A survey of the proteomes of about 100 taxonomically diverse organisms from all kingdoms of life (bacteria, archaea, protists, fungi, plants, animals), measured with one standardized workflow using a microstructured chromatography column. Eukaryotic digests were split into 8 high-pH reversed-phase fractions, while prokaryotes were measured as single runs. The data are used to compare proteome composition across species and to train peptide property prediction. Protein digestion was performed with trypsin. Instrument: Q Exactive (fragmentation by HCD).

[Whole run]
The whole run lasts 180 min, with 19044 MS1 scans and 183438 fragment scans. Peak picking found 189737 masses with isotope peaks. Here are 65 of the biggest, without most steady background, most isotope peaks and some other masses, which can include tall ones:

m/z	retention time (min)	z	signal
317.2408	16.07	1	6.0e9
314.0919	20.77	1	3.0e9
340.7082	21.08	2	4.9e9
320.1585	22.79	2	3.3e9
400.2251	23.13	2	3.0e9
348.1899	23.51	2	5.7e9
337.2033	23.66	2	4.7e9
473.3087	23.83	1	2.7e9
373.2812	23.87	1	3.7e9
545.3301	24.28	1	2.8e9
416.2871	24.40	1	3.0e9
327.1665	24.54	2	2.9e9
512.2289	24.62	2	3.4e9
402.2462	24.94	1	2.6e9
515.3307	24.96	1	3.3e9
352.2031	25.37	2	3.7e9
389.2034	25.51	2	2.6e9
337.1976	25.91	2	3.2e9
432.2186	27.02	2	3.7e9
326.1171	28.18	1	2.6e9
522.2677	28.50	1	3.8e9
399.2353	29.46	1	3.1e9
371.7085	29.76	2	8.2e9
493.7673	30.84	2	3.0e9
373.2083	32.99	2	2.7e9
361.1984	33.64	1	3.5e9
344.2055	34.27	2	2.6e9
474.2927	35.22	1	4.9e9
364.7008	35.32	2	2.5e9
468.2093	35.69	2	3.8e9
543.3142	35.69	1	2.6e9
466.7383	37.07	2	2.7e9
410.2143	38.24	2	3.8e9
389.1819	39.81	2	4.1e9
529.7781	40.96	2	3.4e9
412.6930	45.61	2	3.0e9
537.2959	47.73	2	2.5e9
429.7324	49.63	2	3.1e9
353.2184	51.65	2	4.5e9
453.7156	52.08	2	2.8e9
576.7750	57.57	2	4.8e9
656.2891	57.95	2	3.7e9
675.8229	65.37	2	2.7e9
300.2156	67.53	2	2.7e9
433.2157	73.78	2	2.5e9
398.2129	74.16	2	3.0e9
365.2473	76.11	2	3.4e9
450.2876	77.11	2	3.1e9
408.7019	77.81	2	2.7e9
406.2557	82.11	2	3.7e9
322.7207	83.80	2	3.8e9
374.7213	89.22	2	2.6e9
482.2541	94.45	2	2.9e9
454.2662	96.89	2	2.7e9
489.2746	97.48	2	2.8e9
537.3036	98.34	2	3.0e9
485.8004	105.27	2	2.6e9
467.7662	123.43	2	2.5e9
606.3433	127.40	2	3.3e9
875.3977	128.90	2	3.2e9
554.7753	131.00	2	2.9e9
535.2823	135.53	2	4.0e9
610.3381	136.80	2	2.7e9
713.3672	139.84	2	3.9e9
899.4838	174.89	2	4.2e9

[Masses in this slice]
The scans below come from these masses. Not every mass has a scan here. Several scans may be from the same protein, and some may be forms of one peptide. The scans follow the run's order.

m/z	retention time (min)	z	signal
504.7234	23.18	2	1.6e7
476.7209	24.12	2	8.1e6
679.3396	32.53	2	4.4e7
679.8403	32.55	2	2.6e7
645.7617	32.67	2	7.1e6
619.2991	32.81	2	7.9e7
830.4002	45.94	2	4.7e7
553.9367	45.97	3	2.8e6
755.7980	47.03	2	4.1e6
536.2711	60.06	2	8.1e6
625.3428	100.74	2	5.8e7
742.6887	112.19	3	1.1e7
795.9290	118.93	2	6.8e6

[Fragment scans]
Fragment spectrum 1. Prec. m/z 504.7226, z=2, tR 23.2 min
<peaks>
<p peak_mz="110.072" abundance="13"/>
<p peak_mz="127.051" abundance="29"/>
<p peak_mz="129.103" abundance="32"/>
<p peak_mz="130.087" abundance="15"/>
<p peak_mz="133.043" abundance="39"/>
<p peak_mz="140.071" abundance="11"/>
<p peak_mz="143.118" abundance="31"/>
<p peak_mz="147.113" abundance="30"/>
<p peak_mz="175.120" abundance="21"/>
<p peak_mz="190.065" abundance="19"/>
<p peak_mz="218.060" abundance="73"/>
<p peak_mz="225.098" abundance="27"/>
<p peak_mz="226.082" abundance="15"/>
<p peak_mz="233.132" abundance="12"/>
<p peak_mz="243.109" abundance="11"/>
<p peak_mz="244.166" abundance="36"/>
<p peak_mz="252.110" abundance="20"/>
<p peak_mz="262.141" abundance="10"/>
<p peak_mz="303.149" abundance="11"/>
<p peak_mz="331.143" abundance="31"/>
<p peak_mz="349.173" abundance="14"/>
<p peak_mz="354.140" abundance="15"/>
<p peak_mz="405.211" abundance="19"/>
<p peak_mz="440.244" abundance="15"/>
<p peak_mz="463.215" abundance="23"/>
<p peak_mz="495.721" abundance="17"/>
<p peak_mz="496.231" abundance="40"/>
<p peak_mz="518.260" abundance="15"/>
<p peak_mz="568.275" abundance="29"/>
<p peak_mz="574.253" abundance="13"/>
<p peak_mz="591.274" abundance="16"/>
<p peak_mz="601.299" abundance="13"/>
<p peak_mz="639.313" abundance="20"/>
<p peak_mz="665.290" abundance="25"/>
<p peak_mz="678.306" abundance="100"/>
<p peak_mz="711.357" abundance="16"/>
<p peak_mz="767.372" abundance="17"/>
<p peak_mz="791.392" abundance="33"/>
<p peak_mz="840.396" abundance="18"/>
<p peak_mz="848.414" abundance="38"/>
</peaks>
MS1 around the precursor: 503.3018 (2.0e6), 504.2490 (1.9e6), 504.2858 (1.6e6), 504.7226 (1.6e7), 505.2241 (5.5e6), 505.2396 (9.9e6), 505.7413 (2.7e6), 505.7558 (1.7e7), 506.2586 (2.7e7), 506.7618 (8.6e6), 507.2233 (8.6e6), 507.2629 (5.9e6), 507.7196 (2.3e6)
Annotated peaks:
147.113: y1
262.141: y2
349.173: y3
463.215: y4
591.274: y5
678.306: y6
791.392: y7
848.414: y8
218.060: b2
331.143: b3
129.103: y1-H2O
130.087: y1-NH3
574.253: y5-NH3
133.043: a1
190.065: a2
303.149: a3
495.721: parent-H2O++
243.109: internal-QN
Proposed peptides: {"C(cam)GLSQNSDK": "very strong, 99%"}

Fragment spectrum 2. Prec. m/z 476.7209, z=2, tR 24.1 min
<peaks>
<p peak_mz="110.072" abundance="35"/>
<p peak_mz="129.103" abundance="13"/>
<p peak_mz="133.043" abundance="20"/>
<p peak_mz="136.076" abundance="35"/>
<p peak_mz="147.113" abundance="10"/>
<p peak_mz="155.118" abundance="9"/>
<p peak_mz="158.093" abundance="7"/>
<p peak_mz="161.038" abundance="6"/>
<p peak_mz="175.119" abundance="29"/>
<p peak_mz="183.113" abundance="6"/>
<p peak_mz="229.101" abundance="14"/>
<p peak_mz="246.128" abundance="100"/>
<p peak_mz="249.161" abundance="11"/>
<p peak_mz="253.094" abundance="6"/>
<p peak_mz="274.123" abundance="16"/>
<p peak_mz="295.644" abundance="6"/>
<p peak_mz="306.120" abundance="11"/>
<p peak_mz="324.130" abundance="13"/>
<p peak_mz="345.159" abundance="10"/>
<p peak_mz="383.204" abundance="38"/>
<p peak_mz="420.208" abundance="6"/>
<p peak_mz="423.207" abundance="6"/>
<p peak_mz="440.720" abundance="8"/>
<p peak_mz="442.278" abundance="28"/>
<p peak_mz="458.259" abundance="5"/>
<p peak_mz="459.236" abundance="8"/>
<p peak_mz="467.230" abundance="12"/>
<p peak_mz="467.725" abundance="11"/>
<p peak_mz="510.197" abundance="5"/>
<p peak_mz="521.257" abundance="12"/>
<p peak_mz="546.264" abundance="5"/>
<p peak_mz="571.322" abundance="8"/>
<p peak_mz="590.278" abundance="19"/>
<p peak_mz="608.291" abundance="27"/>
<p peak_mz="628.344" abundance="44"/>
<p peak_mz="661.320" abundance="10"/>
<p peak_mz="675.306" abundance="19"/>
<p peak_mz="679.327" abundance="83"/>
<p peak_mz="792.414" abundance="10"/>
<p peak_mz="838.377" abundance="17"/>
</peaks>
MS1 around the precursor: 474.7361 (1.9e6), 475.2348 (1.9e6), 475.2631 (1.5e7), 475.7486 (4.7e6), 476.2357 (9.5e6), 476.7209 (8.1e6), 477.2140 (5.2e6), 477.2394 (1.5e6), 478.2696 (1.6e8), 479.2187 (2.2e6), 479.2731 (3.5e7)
Annotated peaks:
147.113: y1
420.208: y4
521.257: y5
608.291: y6
679.327: y7
792.414: y8
274.123: b2
345.159: b3
129.103: y1-H2O
590.278: y6-H2O
295.644: y6-H2O++
661.320: y7-H2O
133.043: a1
246.128: a2
Proposed peptides: {"C(cam)LASTGSEK": "strong, 90%"}

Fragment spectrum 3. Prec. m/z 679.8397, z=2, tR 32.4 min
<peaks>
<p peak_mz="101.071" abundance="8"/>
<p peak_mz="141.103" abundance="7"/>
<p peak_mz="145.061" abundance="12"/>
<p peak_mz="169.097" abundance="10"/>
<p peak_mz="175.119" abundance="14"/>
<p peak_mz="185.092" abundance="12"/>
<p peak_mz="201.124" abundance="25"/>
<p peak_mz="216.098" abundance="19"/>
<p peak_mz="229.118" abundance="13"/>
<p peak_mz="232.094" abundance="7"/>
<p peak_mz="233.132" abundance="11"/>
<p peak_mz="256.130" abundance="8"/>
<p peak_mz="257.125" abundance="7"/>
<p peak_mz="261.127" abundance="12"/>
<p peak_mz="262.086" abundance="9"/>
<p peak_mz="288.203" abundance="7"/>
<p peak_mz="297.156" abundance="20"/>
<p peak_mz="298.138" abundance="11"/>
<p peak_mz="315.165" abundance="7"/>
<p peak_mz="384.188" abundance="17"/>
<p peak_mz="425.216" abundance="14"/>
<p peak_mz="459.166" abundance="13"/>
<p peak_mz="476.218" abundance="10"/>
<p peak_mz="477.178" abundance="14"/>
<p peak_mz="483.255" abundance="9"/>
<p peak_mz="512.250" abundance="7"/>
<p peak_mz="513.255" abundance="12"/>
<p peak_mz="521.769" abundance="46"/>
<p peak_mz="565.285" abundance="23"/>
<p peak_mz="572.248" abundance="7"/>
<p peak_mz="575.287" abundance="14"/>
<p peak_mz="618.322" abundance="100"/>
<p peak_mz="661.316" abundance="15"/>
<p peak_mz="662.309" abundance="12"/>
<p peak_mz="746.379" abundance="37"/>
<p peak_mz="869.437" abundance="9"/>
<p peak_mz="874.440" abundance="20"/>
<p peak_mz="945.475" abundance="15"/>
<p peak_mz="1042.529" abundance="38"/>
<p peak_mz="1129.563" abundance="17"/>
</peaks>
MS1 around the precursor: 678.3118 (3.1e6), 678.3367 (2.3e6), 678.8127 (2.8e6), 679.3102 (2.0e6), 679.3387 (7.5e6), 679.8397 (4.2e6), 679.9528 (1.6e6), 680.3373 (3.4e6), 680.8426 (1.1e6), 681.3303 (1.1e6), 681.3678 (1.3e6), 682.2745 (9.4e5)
Annotated peaks:
175.119: y1
618.322: y6
746.379: y7
874.440: y8
945.475: y9
1042.529: y10
521.769: y10++
1129.563: y11
565.285: y11++
229.118: b2
513.255: y10-NH3++
298.138: b3-H2O
201.124: a2
141.103: internal-PA-CO
169.097: internal-PA
185.092: internal-SP
256.130: internal-SPA
257.125: internal-QQ
297.156: internal-PAQ
384.188: internal-SPAQ
425.216: internal-PAQQ
101.071: Q immonium
Proposed peptides: {"EVSPAQQPASTSR picked at isotope +1": "very strong, 99%"}

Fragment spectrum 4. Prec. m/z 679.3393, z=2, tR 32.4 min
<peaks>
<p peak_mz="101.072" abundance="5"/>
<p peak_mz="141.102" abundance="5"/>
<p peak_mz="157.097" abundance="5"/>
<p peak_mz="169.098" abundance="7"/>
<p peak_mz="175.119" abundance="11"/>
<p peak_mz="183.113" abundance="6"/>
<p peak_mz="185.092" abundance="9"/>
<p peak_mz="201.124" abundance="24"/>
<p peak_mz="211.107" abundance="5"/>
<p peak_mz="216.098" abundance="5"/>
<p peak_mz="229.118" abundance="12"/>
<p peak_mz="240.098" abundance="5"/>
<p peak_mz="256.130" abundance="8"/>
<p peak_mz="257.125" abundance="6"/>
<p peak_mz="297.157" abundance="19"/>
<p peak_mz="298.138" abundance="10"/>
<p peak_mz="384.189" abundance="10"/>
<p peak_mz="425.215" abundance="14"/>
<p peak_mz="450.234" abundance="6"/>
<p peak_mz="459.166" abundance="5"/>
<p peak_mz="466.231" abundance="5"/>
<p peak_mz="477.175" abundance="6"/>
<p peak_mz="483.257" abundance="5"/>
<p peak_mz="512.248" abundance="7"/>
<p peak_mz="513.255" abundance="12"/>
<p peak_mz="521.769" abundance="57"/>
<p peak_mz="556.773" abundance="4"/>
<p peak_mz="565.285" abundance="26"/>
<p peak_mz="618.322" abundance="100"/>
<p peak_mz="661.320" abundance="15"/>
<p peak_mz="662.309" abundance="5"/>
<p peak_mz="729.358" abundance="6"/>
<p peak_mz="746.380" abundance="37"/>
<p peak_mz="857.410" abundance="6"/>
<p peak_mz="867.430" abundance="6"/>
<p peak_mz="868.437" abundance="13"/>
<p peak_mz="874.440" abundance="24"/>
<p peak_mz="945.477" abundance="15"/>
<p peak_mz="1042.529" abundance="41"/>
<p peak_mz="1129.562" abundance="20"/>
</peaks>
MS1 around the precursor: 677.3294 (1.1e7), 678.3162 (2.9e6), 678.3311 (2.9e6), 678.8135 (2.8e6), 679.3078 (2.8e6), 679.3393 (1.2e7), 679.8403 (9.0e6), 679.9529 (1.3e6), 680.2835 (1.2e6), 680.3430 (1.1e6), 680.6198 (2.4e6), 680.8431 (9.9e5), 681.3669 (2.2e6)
Annotated peaks:
175.119: y1
450.234: y4
618.322: y6
746.380: y7
874.440: y8
945.477: y9
1042.529: y10
521.769: y10++
1129.562: y11
565.285: y11++
229.118: b2
729.358: y7-NH3
857.410: y8-NH3
513.255: y10-NH3++
556.773: y11-NH3++
211.107: b2-H2O
298.138: b3-H2O
466.231: b5-H2O
201.124: a2
141.102: internal-PA-CO
157.097: internal-SP-CO
169.098: internal-PA
185.092: internal-SP
256.130: internal-SPA
257.125: internal-QQ
297.157: internal-PAQ
384.189: internal-SPAQ
425.215: internal-PAQQ
101.072: Q immonium
Proposed peptides: {"EVSPAQQPASTSR": "very strong, 99%"}

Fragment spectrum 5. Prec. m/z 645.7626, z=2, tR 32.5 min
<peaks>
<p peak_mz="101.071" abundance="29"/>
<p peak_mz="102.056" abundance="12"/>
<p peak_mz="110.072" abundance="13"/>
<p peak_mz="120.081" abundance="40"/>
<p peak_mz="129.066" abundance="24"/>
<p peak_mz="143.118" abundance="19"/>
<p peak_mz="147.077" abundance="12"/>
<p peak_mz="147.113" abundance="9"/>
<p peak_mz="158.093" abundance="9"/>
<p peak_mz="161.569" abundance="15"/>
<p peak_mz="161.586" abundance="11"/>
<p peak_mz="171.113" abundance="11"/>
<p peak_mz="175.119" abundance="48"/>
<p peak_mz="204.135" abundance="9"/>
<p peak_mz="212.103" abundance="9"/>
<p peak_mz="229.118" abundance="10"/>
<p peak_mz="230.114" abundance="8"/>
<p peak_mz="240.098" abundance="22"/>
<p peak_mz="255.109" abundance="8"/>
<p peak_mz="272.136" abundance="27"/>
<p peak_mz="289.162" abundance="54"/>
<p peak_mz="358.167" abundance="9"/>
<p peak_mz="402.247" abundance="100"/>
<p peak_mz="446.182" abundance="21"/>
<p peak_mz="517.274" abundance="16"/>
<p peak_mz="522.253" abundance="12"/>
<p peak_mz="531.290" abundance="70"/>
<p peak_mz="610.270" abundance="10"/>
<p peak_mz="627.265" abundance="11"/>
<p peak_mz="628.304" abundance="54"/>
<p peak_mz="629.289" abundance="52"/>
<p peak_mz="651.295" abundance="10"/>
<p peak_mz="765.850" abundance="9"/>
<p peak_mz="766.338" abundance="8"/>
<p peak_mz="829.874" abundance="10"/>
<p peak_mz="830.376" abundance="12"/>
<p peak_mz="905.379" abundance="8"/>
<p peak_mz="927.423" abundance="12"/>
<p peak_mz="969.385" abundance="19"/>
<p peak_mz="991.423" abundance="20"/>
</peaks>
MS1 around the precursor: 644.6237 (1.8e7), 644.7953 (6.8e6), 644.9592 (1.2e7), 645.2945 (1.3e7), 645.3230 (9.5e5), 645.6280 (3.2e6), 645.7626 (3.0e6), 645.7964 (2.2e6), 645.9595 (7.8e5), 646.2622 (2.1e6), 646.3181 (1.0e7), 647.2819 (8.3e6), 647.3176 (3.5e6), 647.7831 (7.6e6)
Annotated peaks:
147.113: y1
969.385: y9
905.379: y9-CH4SO
147.077: a2
102.056: E immonium
120.081: F immonium
Proposed peptides: {"SSFGDEEGM(ox)TSK": "weak, 50%"}

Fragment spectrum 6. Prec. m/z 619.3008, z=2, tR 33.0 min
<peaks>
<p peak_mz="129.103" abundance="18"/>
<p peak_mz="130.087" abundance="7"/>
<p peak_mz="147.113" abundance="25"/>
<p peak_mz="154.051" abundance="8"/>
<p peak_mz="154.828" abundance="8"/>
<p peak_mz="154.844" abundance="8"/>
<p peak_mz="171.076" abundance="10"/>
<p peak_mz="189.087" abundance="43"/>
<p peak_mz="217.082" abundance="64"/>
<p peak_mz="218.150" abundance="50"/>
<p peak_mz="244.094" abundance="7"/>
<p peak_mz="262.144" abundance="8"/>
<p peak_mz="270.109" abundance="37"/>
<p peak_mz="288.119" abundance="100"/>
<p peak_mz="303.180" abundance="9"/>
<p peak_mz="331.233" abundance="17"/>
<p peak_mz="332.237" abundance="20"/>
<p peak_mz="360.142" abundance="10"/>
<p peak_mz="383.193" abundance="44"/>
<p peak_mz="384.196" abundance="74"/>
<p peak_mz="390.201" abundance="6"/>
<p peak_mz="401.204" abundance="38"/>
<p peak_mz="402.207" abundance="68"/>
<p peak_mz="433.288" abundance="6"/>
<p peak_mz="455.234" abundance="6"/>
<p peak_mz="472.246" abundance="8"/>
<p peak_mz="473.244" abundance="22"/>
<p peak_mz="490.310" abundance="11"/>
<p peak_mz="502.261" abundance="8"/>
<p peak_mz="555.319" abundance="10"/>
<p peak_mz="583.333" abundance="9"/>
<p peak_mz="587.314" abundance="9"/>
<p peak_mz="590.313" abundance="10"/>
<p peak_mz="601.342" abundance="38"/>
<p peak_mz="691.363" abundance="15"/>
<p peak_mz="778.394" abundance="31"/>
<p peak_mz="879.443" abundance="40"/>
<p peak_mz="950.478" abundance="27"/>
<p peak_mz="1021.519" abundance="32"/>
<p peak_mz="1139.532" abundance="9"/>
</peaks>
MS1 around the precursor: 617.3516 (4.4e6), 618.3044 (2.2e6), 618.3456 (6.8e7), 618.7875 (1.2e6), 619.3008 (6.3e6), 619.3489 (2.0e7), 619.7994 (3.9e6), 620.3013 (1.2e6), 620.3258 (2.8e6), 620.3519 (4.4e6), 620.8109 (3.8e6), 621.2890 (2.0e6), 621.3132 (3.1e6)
Annotated peaks:
147.113: y1
390.201: y3
590.313: y5
691.363: y6
778.394: y7
879.443: y8
950.478: y9
1021.519: y10
217.082: b2
288.119: b3
129.103: y1-H2O
130.087: y1-NH3
502.261: y10-H2O++
270.109: b3-H2O
189.087: a2
244.094: internal-QD
Proposed peptides: {"SEAATSTSLQDK": "very strong, 99%"}

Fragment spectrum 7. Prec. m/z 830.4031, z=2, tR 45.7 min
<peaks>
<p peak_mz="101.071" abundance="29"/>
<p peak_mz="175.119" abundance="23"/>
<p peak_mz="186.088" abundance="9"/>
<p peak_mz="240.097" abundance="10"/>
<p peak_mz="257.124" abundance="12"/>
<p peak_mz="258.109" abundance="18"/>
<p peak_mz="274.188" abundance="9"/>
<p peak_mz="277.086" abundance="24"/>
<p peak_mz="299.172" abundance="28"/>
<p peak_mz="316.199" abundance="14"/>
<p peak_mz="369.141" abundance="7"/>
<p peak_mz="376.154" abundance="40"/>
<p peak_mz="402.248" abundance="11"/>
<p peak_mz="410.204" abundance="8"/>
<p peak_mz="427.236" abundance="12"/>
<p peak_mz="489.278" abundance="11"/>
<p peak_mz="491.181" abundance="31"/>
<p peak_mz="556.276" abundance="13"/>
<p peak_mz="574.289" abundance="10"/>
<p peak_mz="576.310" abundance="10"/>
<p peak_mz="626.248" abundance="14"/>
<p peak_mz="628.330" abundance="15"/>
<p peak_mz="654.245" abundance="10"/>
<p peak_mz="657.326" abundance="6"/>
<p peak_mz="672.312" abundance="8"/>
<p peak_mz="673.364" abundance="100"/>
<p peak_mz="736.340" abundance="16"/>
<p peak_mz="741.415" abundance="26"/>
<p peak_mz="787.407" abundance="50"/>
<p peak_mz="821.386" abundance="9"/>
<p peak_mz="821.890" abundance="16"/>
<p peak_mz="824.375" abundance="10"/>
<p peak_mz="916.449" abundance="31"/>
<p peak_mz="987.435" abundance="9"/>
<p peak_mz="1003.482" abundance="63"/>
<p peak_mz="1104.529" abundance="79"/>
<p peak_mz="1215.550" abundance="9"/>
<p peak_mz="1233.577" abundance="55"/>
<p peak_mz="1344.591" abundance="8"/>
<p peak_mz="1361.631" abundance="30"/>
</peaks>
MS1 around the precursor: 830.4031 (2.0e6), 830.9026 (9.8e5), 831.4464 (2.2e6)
Annotated peaks:
175.119: y1
274.188: y2
402.248: y3
489.278: y4
576.310: y5
673.364: y6
787.407: y7
916.449: y8
1003.482: y9
1104.529: y10
1233.577: y11
1361.631: y12
299.172: b3
556.276: b5
657.326: b6
987.435: b9
672.312: y12-H2O++
736.340: y13-H2O++
410.204: b4-NH3
821.890: parent-NH3++
186.088: internal-GQ
240.097: internal-QE-H2O
257.124: internal-QQ
258.109: internal-QE
101.071: Q immonium
Proposed peptides: {"LGQQETSENPSSQVR": "very strong, 99%"}

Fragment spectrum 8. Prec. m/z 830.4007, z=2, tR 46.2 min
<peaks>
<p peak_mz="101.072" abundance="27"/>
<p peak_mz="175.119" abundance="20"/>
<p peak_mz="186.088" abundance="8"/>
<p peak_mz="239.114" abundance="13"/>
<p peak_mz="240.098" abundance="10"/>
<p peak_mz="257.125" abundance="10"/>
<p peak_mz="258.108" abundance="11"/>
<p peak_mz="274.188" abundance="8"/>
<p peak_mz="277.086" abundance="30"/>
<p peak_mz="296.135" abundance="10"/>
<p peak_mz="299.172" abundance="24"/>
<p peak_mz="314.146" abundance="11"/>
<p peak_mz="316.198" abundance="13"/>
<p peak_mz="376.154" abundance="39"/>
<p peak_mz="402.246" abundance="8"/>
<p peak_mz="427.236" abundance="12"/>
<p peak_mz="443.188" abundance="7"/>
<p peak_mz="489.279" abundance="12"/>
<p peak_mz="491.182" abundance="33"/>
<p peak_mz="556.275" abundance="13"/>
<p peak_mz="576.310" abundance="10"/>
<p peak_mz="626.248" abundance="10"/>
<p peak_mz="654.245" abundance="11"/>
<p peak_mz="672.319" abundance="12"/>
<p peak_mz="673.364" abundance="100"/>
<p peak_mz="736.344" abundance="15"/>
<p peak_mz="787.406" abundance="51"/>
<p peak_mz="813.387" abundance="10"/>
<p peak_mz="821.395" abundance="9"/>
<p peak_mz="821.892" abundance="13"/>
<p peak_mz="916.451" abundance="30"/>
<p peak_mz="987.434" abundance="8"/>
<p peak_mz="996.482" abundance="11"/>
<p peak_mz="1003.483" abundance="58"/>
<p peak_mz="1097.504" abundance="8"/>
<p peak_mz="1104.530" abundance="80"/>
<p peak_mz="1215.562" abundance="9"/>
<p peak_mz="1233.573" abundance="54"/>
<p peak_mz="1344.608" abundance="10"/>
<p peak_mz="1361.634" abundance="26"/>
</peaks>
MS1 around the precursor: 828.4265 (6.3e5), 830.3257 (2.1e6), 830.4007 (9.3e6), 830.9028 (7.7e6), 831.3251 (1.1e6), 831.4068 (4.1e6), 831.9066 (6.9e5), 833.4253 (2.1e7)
The same precursor as scan 7. Shared peaks include scan 7's y5, y6, y7, y8, y9, y10, y11 and y12.
Annotated peaks:
175.119: y1
274.188: y2
402.246: y3
489.279: y4
576.310: y5
673.364: y6
787.406: y7
916.451: y8
1003.483: y9
1104.530: y10
1233.573: y11
1361.634: y12
299.172: b3
556.275: b5
987.434: b9
1215.562: y11-H2O
1344.608: y12-NH3
672.319: y12-H2O++
736.344: y13-H2O++
821.395: parent-H2O++
821.892: parent-NH3++
186.088: internal-GQ
240.098: internal-QE-H2O
257.125: internal-QQ
258.108: internal-QE
314.146: internal-GQQ
443.188: internal-GQQE
101.072: Q immonium
Proposed peptides: {"LGQQETSENPSSQVR": "very strong, 99%"}

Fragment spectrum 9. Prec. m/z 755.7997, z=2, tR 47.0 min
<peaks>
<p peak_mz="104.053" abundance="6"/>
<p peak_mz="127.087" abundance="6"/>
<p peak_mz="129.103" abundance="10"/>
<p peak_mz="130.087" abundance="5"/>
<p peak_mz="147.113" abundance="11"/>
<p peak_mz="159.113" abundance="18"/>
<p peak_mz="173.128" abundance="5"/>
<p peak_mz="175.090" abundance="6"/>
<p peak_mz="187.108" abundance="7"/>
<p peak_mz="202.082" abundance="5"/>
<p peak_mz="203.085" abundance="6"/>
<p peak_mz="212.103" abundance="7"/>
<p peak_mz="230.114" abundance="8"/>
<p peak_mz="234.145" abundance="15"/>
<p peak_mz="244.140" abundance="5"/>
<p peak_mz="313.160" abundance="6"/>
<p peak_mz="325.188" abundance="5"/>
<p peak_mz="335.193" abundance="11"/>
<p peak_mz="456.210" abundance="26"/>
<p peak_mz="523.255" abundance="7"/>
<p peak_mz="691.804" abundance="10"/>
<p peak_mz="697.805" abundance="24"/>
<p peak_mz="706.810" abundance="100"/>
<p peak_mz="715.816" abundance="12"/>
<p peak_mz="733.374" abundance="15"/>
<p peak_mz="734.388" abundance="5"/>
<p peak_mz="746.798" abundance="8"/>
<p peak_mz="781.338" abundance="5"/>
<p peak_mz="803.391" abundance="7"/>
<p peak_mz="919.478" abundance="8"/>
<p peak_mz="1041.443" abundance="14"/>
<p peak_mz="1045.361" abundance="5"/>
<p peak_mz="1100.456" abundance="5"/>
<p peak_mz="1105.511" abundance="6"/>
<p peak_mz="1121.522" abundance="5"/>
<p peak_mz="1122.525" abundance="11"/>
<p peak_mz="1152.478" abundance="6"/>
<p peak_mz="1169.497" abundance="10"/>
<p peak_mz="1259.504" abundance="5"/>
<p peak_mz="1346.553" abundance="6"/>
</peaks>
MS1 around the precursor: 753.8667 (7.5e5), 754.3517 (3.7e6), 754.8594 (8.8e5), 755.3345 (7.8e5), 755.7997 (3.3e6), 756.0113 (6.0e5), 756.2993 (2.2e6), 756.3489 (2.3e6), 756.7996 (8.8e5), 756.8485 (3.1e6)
Annotated peaks:
147.113: y1
234.145: y2
335.193: y3
523.255: y5
781.338: y7
1100.456: y10
244.140: b2
1045.361: b9
129.103: y1-H2O
130.087: y1-NH3
313.160: b3-H3PO4
706.810: parent-H3PO4++
746.798: parent-H2O++
104.053: M immonium
Proposed peptides: {"RSS(ph)FGDEEGMTSK": "strong, 90%", "RS(ph)SFGDEEGMTSK": "very weak, 10%"}
Same sequence; the site is what is uncertain.

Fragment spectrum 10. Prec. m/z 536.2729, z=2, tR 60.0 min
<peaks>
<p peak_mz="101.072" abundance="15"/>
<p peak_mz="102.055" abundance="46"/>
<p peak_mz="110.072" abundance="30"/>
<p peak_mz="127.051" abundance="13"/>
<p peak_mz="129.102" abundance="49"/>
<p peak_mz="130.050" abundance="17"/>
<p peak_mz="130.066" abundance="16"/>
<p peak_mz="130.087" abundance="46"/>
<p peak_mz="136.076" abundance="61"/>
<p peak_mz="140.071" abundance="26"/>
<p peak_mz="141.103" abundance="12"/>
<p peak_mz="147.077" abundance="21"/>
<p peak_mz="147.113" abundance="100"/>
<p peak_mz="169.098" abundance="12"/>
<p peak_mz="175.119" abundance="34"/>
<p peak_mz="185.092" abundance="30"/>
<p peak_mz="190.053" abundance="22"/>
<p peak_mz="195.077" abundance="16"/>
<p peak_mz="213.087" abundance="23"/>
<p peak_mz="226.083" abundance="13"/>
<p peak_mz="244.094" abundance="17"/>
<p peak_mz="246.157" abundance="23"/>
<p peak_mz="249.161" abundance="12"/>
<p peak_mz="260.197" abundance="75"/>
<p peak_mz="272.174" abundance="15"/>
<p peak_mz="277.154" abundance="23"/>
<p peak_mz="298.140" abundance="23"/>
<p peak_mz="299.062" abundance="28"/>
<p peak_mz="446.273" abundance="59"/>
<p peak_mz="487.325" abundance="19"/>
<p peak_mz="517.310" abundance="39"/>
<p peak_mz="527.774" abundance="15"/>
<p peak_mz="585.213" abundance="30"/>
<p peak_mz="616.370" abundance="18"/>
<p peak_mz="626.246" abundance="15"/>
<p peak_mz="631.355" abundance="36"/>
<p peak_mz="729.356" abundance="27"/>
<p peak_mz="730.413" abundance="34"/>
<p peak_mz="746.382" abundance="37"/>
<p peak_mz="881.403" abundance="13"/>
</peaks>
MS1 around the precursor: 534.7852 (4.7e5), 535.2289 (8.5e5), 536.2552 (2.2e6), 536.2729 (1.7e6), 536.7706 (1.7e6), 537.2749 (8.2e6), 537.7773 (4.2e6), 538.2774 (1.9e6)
Annotated peaks:
147.113: y1
260.197: y2
487.325: y4
616.370: y5
730.413: y6
213.087: b2
585.213: b5
129.102: y1-H2O
130.087: y1-NH3
195.077: b2-H2O
185.092: a2
101.072: Q immonium
102.055: E immonium
Proposed peptides: {"(pyro)-QTENEQVLK": "strong, 85%"}

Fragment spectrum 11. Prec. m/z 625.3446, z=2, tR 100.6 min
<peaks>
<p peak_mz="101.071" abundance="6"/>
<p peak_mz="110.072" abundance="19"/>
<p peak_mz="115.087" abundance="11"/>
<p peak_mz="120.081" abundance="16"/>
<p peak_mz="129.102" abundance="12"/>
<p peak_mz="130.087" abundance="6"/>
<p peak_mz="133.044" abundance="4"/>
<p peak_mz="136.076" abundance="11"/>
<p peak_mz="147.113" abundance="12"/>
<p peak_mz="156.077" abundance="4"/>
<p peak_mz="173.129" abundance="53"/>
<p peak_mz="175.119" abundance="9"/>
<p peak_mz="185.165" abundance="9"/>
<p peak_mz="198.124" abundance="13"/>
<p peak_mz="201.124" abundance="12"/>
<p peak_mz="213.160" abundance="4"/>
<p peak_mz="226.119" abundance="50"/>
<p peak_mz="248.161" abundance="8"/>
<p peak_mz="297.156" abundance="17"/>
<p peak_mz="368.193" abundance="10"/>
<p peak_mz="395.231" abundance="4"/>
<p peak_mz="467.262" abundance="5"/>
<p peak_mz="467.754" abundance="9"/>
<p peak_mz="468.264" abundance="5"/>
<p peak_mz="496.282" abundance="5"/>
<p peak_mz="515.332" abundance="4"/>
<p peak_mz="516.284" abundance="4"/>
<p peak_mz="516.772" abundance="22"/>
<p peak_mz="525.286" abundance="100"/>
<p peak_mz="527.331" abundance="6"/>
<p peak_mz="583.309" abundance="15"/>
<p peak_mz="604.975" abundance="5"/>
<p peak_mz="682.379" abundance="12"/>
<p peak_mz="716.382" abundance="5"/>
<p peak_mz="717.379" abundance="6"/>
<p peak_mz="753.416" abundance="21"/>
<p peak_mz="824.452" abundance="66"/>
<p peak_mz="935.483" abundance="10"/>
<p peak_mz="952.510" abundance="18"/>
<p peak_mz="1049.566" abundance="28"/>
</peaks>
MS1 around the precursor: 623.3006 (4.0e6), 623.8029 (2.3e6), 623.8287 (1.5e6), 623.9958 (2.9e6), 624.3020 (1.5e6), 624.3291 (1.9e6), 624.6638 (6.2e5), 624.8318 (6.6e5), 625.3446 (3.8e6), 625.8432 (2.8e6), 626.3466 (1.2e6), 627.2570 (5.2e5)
Annotated peaks:
147.113: y1
248.161: y2
395.231: y3
496.282: y4
583.309: y5
682.379: y6
753.416: y7
824.452: y8
952.510: y9
1049.566: y10
525.286: y10++
201.124: b2
129.102: y1-H2O
130.087: y1-NH3
935.483: y9-NH3
467.754: y9-H2O++
516.284: y10-H2O++
516.772: y10-NH3++
173.129: a2
198.124: internal-PQ-CO
226.119: internal-PQ
297.156: internal-PQA
368.193: internal-PQAA
467.262: internal-PQAAV
101.071: Q immonium
120.081: F immonium
Proposed peptides: {"SIPQAAVSTFTK": "very strong, 99%"}

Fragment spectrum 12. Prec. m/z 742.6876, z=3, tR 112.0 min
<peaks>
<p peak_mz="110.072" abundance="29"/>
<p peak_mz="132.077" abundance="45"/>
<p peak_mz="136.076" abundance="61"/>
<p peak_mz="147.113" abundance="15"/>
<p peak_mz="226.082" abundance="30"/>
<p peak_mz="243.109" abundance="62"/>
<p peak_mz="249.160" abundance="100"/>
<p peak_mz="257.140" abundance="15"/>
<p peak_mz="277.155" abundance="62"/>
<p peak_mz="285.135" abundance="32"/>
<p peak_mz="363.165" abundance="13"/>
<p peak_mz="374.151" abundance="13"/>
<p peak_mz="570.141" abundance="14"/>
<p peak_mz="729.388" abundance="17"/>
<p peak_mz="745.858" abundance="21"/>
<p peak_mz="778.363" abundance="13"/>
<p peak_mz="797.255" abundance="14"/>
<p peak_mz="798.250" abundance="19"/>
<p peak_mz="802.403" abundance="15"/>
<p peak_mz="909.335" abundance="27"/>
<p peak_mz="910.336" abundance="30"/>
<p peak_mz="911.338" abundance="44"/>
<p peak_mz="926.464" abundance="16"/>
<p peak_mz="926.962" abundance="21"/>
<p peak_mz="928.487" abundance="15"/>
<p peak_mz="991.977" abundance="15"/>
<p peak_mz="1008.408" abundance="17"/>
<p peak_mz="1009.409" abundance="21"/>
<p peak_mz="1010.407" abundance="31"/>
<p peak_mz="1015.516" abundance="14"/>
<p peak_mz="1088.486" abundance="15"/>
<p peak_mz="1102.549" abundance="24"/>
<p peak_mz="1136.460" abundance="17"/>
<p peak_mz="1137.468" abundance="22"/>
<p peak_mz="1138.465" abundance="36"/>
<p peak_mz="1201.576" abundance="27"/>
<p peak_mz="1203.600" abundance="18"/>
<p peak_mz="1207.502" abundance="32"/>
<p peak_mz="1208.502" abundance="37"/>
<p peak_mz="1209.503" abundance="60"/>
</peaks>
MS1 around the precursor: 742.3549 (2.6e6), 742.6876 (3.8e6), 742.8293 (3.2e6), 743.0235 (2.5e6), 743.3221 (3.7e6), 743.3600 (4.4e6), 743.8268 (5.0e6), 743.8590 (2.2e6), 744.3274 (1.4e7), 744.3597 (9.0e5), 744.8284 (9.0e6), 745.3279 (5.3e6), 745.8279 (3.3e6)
Annotated peaks:
147.113: y1
729.388: y7
928.487: y9
1015.516: y10
1102.549: y11
1203.600: y12
745.858: y15++
802.403: y16++
926.464: y18++
991.977: y19++
243.109: b2
374.151: b3
277.155: y5-H2O++
226.082: b2-NH3
110.072: H immonium
926.962: y18++ M+1
Proposed peptides: {"NQMTFLSEATSSAQGTHSLSK picked at isotope +1": "very strong, 99%"}

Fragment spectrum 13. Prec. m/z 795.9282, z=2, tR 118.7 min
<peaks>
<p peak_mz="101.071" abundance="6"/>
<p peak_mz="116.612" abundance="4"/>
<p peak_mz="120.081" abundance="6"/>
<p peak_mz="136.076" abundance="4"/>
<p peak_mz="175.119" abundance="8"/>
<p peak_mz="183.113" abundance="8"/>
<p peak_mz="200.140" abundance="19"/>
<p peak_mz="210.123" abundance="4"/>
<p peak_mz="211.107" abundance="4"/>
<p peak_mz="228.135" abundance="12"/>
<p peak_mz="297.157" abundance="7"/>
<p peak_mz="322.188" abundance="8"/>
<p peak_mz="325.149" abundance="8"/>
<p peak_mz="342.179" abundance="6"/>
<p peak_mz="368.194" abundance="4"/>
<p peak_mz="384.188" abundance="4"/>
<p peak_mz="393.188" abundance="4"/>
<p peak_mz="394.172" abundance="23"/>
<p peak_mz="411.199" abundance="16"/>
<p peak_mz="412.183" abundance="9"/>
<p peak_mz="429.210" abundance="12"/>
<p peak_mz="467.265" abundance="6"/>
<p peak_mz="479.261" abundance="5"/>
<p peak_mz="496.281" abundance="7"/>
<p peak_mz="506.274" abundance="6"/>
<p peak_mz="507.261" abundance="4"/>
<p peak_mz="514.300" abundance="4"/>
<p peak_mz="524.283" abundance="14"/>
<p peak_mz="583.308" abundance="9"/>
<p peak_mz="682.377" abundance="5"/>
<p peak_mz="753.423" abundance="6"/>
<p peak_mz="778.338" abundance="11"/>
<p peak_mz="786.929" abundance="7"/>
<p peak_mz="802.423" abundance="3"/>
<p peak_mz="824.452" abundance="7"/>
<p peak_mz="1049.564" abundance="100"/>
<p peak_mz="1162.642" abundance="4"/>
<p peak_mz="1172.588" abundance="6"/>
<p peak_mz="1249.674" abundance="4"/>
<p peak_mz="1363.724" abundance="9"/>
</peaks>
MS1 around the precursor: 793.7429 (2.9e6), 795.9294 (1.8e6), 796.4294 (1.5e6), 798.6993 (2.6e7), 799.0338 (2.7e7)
Relative to scan 11, this peptide measures about 341.17 Da heavier. Recurring here: scan 11's y4, y5, y6, y7, y8 and y10.
Annotated peaks:
496.281: y4
583.308: y5
682.377: y6
753.423: y7
824.452: y8
1049.564: y10
1162.642: y11
1249.674: y12
1363.724: y13
228.135: b2
342.179: b3
429.210: b4
210.123: b2-H2O
211.107: b2-NH3
325.149: b3-NH3
411.199: b4-H2O
412.183: b4-NH3
524.283: b5-H2O
101.071: a1
200.140: a2
786.929: parent-H2O++
297.157: internal-PQA
368.194: internal-PQAA
467.265: internal-PQAAV
120.081: F immonium
Proposed peptides: {"QVNSIPQAAVSTFTK": "very strong, 99%"}

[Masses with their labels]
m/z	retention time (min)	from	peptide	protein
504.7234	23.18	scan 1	C(cam)GLSQNSDK	MKI67
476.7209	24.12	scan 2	C(cam)LASTGSEK	MKI67
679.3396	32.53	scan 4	EVSPAQQPASTSR	MKI67
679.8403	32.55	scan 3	EVSPAQQPASTSR picked at isotope +1	MKI67
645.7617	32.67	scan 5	SSFGDEEGM(ox)TSK (only a guess)	MKI67, if the peptide is right
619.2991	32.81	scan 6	SEAATSTSLQDK	MKI67
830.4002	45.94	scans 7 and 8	LGQQETSENPSSQVR	MKI67
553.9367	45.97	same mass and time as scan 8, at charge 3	LGQQETSENPSSQVR	MKI67
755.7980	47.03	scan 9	RSS(ph)FGDEEGMTSK (site uncertain)	MKI67
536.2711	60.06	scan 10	(pyro)-QTENEQVLK	MKI67
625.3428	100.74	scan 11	SIPQAAVSTFTK	MKI67
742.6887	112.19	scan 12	NQMTFLSEATSSAQGTHSLSK picked at isotope +1	MKI67
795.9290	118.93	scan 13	QVNSIPQAAVSTFTK	MKI67

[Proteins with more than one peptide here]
- Scans 1, 2, 3, 4, 6, 7, 8, 9, 10, 11, 12 and 13: 10 peptides of Marker of proliferation Ki-67 (MKI67, A0A8V0XI12). These scans cover residues 1950-1958, 2001-2028, 2034-2048, 2162-2170, 2253-2273, 2418-2429, 2445-2453 and 2460-2472 of its 2540 residues. Scan 5 may belong here too.